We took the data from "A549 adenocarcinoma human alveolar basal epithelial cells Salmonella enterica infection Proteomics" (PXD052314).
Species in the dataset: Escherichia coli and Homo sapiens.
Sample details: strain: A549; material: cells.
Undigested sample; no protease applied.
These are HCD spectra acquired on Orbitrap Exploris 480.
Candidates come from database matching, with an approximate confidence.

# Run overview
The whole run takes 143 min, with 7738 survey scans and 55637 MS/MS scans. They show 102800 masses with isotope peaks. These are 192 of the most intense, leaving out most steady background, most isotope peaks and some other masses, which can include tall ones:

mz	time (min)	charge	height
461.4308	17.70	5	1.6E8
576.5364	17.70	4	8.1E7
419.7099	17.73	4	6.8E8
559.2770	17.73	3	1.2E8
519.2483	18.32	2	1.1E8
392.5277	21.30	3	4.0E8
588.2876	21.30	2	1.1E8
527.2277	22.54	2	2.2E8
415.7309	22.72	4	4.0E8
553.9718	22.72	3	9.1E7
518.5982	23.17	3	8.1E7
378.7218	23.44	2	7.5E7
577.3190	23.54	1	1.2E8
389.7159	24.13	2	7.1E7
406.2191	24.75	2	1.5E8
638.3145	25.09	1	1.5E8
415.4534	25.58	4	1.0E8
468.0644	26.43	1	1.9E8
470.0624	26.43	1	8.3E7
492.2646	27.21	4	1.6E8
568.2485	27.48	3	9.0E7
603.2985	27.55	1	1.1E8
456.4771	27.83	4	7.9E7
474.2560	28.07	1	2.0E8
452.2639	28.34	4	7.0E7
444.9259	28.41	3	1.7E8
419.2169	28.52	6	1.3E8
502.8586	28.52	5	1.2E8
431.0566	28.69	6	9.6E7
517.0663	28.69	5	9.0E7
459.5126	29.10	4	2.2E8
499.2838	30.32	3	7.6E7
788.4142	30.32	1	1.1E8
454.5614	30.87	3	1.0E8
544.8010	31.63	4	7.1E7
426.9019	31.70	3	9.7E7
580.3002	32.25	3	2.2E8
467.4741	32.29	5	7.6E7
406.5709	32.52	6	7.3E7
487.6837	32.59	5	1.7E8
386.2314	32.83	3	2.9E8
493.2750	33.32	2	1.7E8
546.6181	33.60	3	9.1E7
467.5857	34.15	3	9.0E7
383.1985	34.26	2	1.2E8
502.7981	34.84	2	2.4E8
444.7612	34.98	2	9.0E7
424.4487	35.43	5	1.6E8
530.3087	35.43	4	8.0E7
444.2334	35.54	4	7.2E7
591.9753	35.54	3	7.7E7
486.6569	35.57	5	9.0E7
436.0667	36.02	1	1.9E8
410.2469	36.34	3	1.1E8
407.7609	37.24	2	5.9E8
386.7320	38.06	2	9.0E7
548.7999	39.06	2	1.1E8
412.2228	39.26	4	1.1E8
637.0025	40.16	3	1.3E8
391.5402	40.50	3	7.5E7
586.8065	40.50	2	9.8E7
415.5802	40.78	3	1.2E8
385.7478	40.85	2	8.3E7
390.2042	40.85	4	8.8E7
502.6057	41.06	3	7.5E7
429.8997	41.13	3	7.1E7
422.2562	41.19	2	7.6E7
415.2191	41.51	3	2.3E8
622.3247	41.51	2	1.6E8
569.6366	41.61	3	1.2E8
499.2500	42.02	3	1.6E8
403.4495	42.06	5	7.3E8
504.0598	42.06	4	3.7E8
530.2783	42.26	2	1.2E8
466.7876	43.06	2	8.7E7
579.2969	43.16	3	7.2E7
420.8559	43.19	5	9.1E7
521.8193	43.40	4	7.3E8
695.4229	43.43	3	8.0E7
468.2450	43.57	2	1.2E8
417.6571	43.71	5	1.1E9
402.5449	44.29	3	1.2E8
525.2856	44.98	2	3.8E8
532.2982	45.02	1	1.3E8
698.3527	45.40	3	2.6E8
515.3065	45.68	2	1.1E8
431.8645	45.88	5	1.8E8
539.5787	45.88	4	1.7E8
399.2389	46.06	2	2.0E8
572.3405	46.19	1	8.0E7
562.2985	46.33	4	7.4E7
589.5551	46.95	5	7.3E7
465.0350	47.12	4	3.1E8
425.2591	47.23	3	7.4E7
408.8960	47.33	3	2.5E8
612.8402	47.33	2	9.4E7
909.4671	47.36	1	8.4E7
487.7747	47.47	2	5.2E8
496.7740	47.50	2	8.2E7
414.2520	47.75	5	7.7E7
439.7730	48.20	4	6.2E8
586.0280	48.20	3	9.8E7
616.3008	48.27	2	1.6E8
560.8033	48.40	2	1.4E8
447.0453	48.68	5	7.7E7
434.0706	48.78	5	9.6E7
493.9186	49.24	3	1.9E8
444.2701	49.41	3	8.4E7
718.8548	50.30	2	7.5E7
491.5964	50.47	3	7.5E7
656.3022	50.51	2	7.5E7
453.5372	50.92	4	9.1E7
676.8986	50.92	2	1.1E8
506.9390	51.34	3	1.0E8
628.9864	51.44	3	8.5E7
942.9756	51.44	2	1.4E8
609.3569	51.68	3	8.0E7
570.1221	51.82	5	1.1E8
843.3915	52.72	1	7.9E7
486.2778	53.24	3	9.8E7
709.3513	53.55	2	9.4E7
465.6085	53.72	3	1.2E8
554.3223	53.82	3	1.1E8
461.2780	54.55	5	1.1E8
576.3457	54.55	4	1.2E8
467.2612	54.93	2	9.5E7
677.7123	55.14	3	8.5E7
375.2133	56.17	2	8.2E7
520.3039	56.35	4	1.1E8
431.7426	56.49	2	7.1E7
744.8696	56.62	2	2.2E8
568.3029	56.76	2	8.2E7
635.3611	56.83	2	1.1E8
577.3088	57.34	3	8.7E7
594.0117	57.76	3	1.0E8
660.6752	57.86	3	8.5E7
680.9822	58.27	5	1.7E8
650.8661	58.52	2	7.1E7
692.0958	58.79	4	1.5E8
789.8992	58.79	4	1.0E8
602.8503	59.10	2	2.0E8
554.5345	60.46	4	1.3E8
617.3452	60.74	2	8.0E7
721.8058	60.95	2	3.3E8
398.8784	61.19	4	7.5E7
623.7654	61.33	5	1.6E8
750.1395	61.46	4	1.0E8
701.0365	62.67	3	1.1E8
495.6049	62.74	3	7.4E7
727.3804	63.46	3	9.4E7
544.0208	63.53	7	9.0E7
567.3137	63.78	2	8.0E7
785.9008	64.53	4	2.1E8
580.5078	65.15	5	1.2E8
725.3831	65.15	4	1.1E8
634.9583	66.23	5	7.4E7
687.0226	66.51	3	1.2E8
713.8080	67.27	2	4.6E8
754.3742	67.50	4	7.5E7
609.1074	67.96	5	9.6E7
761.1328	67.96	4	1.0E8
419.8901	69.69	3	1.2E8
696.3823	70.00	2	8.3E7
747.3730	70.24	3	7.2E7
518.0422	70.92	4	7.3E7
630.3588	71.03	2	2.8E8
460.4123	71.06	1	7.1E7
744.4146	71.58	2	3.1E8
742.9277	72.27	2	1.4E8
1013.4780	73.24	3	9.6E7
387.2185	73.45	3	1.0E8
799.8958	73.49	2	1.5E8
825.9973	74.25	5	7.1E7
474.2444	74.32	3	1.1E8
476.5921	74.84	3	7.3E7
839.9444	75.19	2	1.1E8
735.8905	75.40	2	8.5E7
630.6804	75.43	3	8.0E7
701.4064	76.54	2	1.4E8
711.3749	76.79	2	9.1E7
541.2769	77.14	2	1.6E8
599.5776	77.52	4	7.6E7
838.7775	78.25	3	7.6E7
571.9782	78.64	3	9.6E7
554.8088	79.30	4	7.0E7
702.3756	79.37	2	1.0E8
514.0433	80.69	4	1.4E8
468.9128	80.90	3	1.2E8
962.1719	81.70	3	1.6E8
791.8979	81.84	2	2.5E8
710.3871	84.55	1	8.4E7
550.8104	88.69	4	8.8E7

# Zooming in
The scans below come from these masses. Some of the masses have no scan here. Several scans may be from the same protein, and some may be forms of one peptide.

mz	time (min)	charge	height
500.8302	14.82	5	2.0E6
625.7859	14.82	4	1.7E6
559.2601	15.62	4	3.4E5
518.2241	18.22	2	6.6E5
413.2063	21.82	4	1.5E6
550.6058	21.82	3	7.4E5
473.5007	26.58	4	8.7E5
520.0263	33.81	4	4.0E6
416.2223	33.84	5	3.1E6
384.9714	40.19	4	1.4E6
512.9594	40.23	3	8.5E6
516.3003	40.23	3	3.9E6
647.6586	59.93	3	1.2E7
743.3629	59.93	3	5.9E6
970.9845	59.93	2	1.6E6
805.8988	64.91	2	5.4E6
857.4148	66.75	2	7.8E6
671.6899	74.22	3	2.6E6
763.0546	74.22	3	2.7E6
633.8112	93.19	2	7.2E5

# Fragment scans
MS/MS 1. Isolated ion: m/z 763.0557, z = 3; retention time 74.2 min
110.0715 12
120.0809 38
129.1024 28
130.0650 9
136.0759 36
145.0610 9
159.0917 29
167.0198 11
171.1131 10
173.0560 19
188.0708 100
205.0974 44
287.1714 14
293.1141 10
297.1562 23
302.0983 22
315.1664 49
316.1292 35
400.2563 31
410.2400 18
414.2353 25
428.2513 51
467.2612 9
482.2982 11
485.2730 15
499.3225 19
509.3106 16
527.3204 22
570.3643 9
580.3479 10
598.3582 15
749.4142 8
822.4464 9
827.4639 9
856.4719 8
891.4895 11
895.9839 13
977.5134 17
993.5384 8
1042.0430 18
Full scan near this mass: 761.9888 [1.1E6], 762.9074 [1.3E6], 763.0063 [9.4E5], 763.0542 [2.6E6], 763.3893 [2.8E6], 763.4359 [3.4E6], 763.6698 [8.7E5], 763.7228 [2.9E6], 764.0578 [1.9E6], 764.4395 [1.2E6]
Interpreted peaks: 120.0809 (imm(F)), 136.0759 (imm(Y)), 145.0610 (a2), 159.0917 (imm(W)), 173.0560 (b2), 205.0974 (y1), 297.1562 (internal SIN-18), 302.0983 (b3), 315.1664 (internal SIN), 316.1292 (y2-18), 822.4464 (b15^2), 895.9839 (b16^2), 977.5134 (b17^2), 993.5384 (y16^2), 1042.0430 (b18^2)
What it could be: {"DGEASINNRKGKLIFFYEW": "90%"}

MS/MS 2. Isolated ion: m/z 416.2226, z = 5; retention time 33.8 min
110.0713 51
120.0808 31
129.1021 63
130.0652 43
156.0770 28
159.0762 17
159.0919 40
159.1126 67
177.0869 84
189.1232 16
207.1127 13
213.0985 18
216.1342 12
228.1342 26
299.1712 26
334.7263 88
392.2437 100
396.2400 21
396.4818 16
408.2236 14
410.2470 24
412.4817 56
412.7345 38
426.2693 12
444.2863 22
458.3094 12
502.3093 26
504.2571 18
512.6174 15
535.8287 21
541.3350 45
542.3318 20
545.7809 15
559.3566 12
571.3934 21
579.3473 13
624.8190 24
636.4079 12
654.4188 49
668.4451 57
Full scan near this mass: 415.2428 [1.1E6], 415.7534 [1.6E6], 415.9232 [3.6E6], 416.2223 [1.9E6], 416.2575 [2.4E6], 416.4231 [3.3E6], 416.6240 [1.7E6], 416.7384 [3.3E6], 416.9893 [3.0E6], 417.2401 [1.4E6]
Interpreted peaks: 110.0713 (imm(H)), 156.0770 (y1), 159.0919 (imm(W)), 159.1126 (a2), 213.0985 (y2), 504.2571 (y4), 542.3318 (b5), 545.7809 (y10^2), 624.8190 (y12^2)
What it could be: {"SVKLNWTGTSKSGVQYKGH": "90%"}

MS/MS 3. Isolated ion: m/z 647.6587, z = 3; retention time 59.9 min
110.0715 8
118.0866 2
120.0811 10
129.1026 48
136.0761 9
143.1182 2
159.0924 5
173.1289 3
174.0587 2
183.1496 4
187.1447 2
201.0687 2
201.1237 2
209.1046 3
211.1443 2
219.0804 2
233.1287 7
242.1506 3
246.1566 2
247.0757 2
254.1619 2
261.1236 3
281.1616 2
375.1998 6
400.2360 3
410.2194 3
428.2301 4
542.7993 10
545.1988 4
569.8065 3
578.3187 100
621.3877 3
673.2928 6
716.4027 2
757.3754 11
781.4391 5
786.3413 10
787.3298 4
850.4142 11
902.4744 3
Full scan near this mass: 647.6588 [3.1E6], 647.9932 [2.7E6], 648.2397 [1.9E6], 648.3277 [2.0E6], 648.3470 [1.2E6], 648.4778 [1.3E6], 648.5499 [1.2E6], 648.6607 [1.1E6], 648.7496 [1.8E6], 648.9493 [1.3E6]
Interpreted peaks: 159.0924 (imm(W)), 242.1506 (b2), 246.1566 (y2), 254.1619 (internal PR), 375.1998 (y3), 400.2360 (a3), 410.2194 (b3-18), 428.2301 (b3), 569.8065 (y9-17^2), 578.3187 (y9^2), 716.4027 (y6), 757.3754 (y13^2), 781.4391 (internal PRWIVE), 786.3413 (b7), 850.4142 (y14^2), 902.4744 (y7)
What it could be: {"[Acetyl]-AKWGEGDPRWIVEERA": "90%"}

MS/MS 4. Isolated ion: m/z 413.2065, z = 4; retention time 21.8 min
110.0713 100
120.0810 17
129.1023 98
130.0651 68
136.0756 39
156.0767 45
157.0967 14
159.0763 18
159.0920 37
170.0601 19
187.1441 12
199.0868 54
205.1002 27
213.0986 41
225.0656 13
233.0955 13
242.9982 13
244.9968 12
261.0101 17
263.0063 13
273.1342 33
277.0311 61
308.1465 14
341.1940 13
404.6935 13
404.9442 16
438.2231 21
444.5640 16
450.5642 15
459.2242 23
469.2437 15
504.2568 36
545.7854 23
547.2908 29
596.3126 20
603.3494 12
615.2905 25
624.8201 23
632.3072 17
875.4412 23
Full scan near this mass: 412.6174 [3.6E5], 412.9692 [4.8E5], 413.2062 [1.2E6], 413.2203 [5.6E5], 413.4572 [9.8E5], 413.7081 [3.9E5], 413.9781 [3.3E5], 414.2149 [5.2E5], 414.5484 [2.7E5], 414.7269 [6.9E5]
Against scan 2, this peptide measures about 427.28 Da lighter. The peaks in common include scan 2's y1, y2, y4, y10^2 and y12^2.
Interpreted peaks: 110.0713 (imm(H)), 129.1023 (internal GV-28), 136.0756 (imm(Y)), 156.0767 (y1), 157.0967 (internal GV), 159.0763 (internal TG), 159.0920 (imm(W)), 213.0986 (y2), 273.1342 (a2), 308.1465 (y5-17^2), 341.1940 (y3), 438.2231 (y8^2), 450.5642 (y13^3), 504.2568 (y4), 545.7854 (y10^2), 596.3126 (y11^2), 615.2905 (y5-17), 624.8201 (y12^2), 875.4412 (y8)
What it could be: {"NWTGTSKSGVQYKGH": "99%"}

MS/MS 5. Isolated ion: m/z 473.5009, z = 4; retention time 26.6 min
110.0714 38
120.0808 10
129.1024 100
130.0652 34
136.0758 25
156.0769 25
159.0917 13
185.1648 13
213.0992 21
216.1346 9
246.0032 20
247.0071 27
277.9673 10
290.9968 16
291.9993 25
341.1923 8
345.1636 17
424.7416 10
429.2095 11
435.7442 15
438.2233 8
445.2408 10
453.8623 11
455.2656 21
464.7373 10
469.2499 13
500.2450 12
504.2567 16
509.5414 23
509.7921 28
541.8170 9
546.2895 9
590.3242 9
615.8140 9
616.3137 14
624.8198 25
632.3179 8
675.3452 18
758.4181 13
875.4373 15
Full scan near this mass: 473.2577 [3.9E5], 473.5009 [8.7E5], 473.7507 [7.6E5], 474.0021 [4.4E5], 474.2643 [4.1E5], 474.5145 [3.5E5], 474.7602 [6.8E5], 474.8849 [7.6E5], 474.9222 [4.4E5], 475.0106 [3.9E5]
Relative to scan 2, the neutral mass is about 186.10 Da lighter. The peaks in common include scan 2's y1, y2, y4 and y12^2.
Interpreted peaks: 110.0714 (imm(H)), 136.0758 (imm(Y)), 156.0769 (y1), 159.0917 (imm(W)), 213.0992 (y2), 341.1923 (y3), 438.2233 (y8^2), 469.2499 (p-17^4), 504.2567 (y4), 615.8140 (y12-18^2), 616.3137 (y12-17^2), 624.8198 (y12^2), 632.3179 (y5), 675.3452 (y13^2), 875.4373 (y8)
What it could be: {"KLNWTGTSKSGVQYKGH": "99%"}

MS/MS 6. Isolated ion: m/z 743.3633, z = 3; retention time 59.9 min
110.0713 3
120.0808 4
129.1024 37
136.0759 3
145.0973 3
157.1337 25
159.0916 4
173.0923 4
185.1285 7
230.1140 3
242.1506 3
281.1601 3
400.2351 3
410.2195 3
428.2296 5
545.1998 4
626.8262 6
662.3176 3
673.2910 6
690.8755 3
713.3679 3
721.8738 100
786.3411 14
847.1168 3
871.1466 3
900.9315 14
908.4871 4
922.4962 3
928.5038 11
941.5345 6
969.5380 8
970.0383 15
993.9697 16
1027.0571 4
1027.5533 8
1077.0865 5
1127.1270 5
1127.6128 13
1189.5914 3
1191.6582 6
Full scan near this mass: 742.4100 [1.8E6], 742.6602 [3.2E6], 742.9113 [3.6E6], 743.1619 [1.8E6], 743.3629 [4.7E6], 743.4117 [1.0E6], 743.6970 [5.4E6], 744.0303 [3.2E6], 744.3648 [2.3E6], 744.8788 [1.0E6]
Compared with scan 3, this peptide measures about 287.11 Da heavier. The peaks in common include that scan's b2, b3 and b7. Shifted by that mass, divided by the ion's charge: that scan's y3 to 662.3176 (y6 here), y7 to 1189.5914 (y10 here), y9^2 to 721.8738 (y12^2 here), y13^2 to 900.9315 (y16^2 here), y14^2 to 993.9697 (y17^2 here).
Interpreted peaks: 159.0916 (imm(W)), 173.0923 (y2-18), 242.1506 (b2), 400.2351 (a3), 410.2195 (b3-18), 428.2296 (b3), 662.3176 (y6), 713.3679 (y12-17^2), 721.8738 (y12^2), 786.3411 (b7), 900.9315 (y16^2), 993.9697 (y17^2), 1189.5914 (y10)
What it could be: {"[Acetyl]-AKWGEGDPRWIVEERADAT": "90%"}

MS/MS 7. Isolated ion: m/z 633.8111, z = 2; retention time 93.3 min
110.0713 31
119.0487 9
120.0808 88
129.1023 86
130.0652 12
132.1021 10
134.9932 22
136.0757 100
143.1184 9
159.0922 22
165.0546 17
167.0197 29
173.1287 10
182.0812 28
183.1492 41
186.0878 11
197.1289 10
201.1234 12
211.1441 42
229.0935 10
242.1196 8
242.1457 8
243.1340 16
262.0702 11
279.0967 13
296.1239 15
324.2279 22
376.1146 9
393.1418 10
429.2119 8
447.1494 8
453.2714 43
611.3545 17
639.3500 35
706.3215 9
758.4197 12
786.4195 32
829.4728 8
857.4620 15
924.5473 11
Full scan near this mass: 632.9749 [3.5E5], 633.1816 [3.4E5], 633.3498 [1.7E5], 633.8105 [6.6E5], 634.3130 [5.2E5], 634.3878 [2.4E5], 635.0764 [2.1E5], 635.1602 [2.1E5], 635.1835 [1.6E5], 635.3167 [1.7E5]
Interpreted peaks: 120.0808 (imm(F)), 136.0757 (imm(Y)), 159.0922 (imm(W)), 182.0812 (y1), 183.1492 (a2), 186.0878 (internal AN), 211.1441 (b2), 229.0935 (internal NN), 243.1340 (internal LE), 279.0967 (y2-17), 296.1239 (y2), 324.2279 (b3), 393.1418 (y3-17), 429.2119 (internal LEW), 453.2714 (b4), 611.3545 (a5), 639.3500 (b5), 758.4197 (a6), 786.4195 (b6), 857.4620 (b7)
What it could be: {"PLLEWFANNY": "99%"}

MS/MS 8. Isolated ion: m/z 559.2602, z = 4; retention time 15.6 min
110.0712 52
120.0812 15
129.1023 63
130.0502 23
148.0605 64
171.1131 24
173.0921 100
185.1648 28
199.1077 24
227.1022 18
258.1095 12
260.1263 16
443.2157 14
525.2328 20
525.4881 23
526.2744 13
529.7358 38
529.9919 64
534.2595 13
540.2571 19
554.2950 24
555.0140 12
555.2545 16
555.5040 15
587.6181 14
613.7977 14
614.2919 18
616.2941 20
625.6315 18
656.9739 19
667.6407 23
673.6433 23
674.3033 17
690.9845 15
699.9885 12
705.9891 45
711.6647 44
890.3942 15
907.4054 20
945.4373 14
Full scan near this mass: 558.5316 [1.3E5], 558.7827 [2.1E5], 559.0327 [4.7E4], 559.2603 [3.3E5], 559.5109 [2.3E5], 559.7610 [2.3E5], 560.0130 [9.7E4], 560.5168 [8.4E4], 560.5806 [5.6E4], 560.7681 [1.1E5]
Interpreted peaks: 110.0712 (imm(H)), 120.0812 (imm(F)), 130.0502 (y1-18), 148.0605 (y1), 171.1131 (a2), 199.1077 (b2), 258.1095 (y2-18), 443.2157 (b11^3), 555.0140 (p-17^4), 674.3033 (y6-17), 711.6647 (y18^3), 907.4054 (y8), 945.4373 (y16-17^2)
What it could be: {"TPEQEKDKSHFTDKETGQE": "60%"}

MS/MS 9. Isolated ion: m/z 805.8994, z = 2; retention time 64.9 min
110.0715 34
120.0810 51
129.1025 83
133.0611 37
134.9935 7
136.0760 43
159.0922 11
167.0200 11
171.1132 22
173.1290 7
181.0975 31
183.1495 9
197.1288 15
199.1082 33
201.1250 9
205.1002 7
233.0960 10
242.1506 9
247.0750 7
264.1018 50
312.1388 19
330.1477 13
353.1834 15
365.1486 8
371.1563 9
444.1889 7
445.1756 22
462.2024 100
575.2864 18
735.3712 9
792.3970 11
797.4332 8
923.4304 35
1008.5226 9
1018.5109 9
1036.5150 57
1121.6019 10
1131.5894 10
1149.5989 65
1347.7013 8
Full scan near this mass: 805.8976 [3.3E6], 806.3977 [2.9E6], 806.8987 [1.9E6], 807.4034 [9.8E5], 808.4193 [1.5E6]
Interpreted peaks: 120.0810 (imm(F)), 133.0611 (y1), 171.1132 (internal PT-28), 181.0975 (internal PT-18), 199.1082 (internal PT), 205.1002 (internal TM-28), 233.0960 (internal TM), 247.0750 (y2-17), 264.1018 (y2), 312.1388 (internal PTM-18), 330.1477 (internal PTM), 365.1486 (y3), 444.1889 (y4-18), 445.1756 (y4-17), 462.2024 (y4), 575.2864 (y5), 735.3712 (b6), 792.3970 (b7), 923.4304 (b8), 1008.5226 (a9), 1018.5109 (b9-18), 1036.5150 (b9), 1121.6019 (a10), 1131.5894 (b10-18), 1149.5989 (b10), 1347.7013 (b12)
What it could be: {"KTEFTQGMILPTMN": "99%"}

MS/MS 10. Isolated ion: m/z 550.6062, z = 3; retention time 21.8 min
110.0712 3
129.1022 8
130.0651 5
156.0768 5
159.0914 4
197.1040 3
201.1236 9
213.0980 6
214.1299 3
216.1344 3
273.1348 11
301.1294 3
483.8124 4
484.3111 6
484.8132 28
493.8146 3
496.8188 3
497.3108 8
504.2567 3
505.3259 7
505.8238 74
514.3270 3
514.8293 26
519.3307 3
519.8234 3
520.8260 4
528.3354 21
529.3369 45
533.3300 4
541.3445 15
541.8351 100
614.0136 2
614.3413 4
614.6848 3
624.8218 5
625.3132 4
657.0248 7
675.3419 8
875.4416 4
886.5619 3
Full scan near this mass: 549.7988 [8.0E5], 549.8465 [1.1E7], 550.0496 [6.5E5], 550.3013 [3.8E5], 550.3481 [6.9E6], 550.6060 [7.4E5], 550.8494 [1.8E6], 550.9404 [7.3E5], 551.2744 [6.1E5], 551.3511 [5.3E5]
The same neutral mass as scan 4, at another charge and at about the same time. The peaks in common include scan 4's y1, y2, y4, y8 and y12^2.
Interpreted peaks: 110.0712 (imm(H)), 156.0768 (y1), 159.0914 (imm(W)), 213.0980 (y2), 273.1348 (a2), 301.1294 (b2), 504.2567 (y4), 624.8218 (y12^2), 675.3419 (y13^2), 875.4416 (y8)
What it could be: {"NWTGTSKSGVQYKGH": "90%"}

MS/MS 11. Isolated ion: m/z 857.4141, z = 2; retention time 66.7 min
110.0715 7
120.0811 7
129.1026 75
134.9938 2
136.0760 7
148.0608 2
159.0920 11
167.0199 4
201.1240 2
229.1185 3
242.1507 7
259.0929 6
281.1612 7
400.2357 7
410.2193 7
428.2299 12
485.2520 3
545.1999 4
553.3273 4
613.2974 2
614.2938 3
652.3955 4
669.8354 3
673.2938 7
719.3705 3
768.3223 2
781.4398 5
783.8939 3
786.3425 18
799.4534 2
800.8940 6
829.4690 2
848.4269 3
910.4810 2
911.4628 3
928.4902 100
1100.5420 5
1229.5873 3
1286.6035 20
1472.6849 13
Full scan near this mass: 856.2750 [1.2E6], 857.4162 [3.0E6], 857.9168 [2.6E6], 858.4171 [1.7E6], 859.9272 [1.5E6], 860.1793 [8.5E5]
Relative to scan 3, this peptide measures about 227.14 Da lighter. Recurring here: that scan's b2, b3 and b7. Shifted by that mass: that scan's y3 to 148.0608 (y1 here).
Interpreted peaks: 148.0608 (y1), 159.0920 (imm(W)), 201.1240 (internal VE-28), 229.1185 (internal VE), 242.1507 (b2), 259.0929 (y2-18), 400.2357 (a3), 410.2193 (b3-18), 428.2299 (b3), 485.2520 (b4), 553.3273 (internal PRWI), 613.2974 (b10^2), 614.2938 (b5), 652.3955 (internal PRWIV), 669.8354 (b11^2), 719.3705 (b12^2), 781.4398 (internal PRWIVE), 783.8939 (b13^2), 786.3425 (b7), 800.8940 (y13^2), 910.4810 (y7-18), 911.4628 (y7-17), 928.4902 (y7), 1100.5420 (y9), 1229.5873 (y10), 1286.6035 (y11), 1472.6849 (y12)
What it could be: {"[Acetyl]-AKWGEGDPRWIVEE": "99%"}

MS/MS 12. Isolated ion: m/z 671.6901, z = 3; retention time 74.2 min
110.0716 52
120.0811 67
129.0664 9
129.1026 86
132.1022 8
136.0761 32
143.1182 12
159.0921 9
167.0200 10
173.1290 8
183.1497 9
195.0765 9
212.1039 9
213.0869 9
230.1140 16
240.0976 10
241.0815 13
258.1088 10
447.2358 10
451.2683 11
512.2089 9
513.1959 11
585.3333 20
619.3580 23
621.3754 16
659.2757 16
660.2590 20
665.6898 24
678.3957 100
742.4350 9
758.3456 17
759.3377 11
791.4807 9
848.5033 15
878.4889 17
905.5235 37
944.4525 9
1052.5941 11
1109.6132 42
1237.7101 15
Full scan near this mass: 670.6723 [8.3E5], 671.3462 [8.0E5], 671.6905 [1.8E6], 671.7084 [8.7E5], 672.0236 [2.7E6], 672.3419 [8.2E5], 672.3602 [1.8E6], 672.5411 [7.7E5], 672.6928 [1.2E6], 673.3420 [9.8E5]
Interpreted peaks: 120.0811 (imm(F)), 136.0761 (imm(Y)), 230.1140 (a2), 240.0976 (b2-18), 241.0815 (b2-17), 258.1088 (b2), 451.2683 (y3), 512.2089 (b5-18), 513.1959 (b5-17), 619.3580 (y12^2), 621.3754 (y5), 659.2757 (b6-18), 660.2590 (b6-17), 665.6898 (p-18^3), 678.3957 (y6), 742.4350 (y14^2), 758.3456 (b7-18), 759.3377 (b7-17), 791.4807 (y7), 848.5033 (y8), 878.4889 (y17^2), 905.5235 (y9), 944.4525 (b9-17), 1052.5941 (y10), 1109.6132 (y11), 1237.7101 (y12)
What it could be: {"QEGSQFVKGFGGIGGILRY": "99%"}

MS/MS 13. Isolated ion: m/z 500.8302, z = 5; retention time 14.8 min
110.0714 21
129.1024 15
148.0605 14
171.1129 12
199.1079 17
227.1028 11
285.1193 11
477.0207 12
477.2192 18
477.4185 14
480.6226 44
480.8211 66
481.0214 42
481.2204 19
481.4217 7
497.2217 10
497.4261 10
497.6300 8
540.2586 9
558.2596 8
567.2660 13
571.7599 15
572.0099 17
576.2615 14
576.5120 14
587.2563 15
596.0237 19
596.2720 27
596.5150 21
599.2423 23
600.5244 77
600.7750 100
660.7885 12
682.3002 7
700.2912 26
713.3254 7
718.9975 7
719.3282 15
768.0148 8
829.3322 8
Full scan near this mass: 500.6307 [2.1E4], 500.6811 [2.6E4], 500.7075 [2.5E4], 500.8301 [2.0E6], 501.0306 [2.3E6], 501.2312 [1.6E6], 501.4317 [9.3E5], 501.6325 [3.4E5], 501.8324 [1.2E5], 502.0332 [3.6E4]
Interpreted peaks: 110.0714 (imm(H)), 148.0605 (y1), 171.1129 (a2), 199.1079 (b2), 285.1193 (y2), 480.6226 (y20^5), 480.8211 (y20^5 iso1), 481.0214 (y20^5 iso2), 481.2204 (y20^5 iso3), 497.4261 (p-17^5), 497.6300 (p-17^5 iso1), 558.2596 (y14^3), 587.2563 (y10^2), 599.2423 (y5), 660.7885 (y11^2), 700.2912 (y6), 768.0148 (y19^3), 829.3322 (y7)
What it could be: {"TPEQEKDKSHFTDKETGQEHE": "99%"}

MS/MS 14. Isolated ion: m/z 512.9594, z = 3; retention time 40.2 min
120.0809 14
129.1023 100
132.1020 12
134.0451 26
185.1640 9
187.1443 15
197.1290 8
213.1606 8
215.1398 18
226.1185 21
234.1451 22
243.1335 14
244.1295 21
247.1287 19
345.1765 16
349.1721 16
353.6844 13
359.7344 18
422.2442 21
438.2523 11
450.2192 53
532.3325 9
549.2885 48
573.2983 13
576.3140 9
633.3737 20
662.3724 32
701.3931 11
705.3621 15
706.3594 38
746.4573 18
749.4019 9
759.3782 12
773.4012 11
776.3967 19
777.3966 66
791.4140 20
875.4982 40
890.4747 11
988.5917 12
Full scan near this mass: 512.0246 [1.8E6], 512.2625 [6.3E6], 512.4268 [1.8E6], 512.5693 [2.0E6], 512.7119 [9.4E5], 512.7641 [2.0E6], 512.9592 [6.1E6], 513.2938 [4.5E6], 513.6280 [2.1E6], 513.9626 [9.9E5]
Interpreted peaks: 120.0809 (imm(F)), 129.1023 (b2^2), 185.1640 (internal IV-28), 187.1443 (internal TL-28), 197.1290 (internal TL-18), 213.1606 (internal IV), 215.1398 (internal TL), 234.1451 (y2), 243.1335 (internal LE), 244.1295 (internal DK), 345.1765 (internal TDK), 349.1721 (y3), 438.2523 (b8^2), 450.2192 (y4), 549.2885 (y5), 633.3737 (b6), 662.3724 (y6), 746.4573 (b7), 773.4012 (y7-18), 791.4140 (y7), 875.4982 (b8), 988.5917 (b9)
What it could be: {"KKFGATLEIVTDKS": "99%"}

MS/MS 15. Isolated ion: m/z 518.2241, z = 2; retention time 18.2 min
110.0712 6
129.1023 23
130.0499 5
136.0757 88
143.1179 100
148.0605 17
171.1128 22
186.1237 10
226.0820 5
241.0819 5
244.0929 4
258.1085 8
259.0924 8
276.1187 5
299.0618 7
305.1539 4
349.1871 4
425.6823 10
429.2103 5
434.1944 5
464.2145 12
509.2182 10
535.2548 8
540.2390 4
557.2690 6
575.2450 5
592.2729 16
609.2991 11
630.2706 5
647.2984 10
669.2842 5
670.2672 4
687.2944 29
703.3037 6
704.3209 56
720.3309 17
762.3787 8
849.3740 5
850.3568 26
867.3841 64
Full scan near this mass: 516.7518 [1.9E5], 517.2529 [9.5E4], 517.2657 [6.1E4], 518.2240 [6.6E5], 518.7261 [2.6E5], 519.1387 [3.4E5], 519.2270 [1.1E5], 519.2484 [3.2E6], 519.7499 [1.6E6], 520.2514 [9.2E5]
Interpreted peaks: 226.0820 (b2-17), 509.2182 (p-18^2), 535.2548 (y5), 669.2842 (b6-17)
What it could be: {"QNEEGKCEV": "60%", "DQQEKMQE": "15%"}
The fragments do not clearly separate these candidates.

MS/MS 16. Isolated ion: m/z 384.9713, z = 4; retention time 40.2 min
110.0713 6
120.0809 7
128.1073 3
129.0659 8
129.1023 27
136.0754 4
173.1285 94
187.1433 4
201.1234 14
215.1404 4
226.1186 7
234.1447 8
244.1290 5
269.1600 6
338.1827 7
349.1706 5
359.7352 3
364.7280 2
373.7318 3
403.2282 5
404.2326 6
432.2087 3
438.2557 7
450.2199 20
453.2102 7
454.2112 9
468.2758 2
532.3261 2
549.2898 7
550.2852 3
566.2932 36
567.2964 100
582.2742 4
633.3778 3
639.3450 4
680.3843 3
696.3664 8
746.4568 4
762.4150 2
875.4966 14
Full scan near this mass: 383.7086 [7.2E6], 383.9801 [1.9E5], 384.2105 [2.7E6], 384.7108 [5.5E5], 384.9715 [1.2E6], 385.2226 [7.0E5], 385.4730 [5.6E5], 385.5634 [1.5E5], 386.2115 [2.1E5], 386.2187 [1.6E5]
The same neutral mass as scan 14, at another charge and at about the same time. The peaks in common include scan 14's b6, b7, b8, b8^2, y2, y3, y4 and y5.
Interpreted peaks: 120.0809 (imm(F)), 129.0659 (internal GA), 129.1023 (b2^2), 173.1285 (internal VT-28), 187.1433 (internal TL-28), 201.1234 (internal VT), 215.1404 (internal TL), 234.1447 (y2), 244.1290 (internal DK), 349.1706 (y3), 364.7280 (b7-18^2), 373.7318 (b7^2), 404.2326 (internal KFGA), 432.2087 (y4-18), 438.2557 (b8^2), 450.2199 (y4), 532.3261 (b5), 549.2898 (y5), 567.2964 (y11^2), 633.3778 (b6), 696.3664 (y13-17^2), 746.4568 (b7), 875.4966 (b8)
What it could be: {"KKFGATLEIVTDKS": "99%"}

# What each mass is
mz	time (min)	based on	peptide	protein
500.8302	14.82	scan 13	TPEQEKDKSHFTDKETGQEHE	ETF1
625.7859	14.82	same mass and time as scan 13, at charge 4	TPEQEKDKSHFTDKETGQEHE	ETF1
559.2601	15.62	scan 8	TPEQEKDKSHFTDKETGQE (uncertain)	ETF1, if the peptide is right
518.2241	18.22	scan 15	QNEEGKCEV (uncertain)	AHSA1, if the peptide is right
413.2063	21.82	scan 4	NWTGTSKSGVQYKGH	AHSA1
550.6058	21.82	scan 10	NWTGTSKSGVQYKGH	AHSA1
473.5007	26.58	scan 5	KLNWTGTSKSGVQYKGH	AHSA1
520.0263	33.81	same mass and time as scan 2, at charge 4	SVKLNWTGTSKSGVQYKGH	AHSA1
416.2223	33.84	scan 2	SVKLNWTGTSKSGVQYKGH	AHSA1
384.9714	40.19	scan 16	KKFGATLEIVTDKS	ETF1
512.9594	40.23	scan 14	KKFGATLEIVTDKS	ETF1
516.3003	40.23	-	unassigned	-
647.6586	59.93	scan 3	[Acetyl]-AKWGEGDPRWIVEERA	AHSA1
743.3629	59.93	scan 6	[Acetyl]-AKWGEGDPRWIVEERADAT	AHSA1
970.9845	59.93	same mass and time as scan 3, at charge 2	[Acetyl]-AKWGEGDPRWIVEERA	AHSA1
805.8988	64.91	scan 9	KTEFTQGMILPTMN	AHSA1
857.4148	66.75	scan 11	[Acetyl]-AKWGEGDPRWIVEE	AHSA1
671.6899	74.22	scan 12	QEGSQFVKGFGGIGGILRY	ETF1
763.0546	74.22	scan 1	DGEASINNRKGKLIFFYEW	AHSA1
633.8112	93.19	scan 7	PLLEWFANNY	ETF1

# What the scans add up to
- Scans 1, 2, 3, 4, 5, 6, 9, 10 and 11: 8 peptides of Activator of 90 kDa heat shock protein ATPase homolog 1 (AHSA1, O95433). These scans cover residues 2-20, 65-102 and 156-169 of its 338 residues. Scan 15 may belong here too.
- Scans 7, 12, 13, 14 and 16: 4 peptides of Eukaryotic peptide chain release factor subunit 1 (ETF1, P62495). These scans cover residues 347-367 and 373-415 of its 437 residues. Scan 8 may belong here too.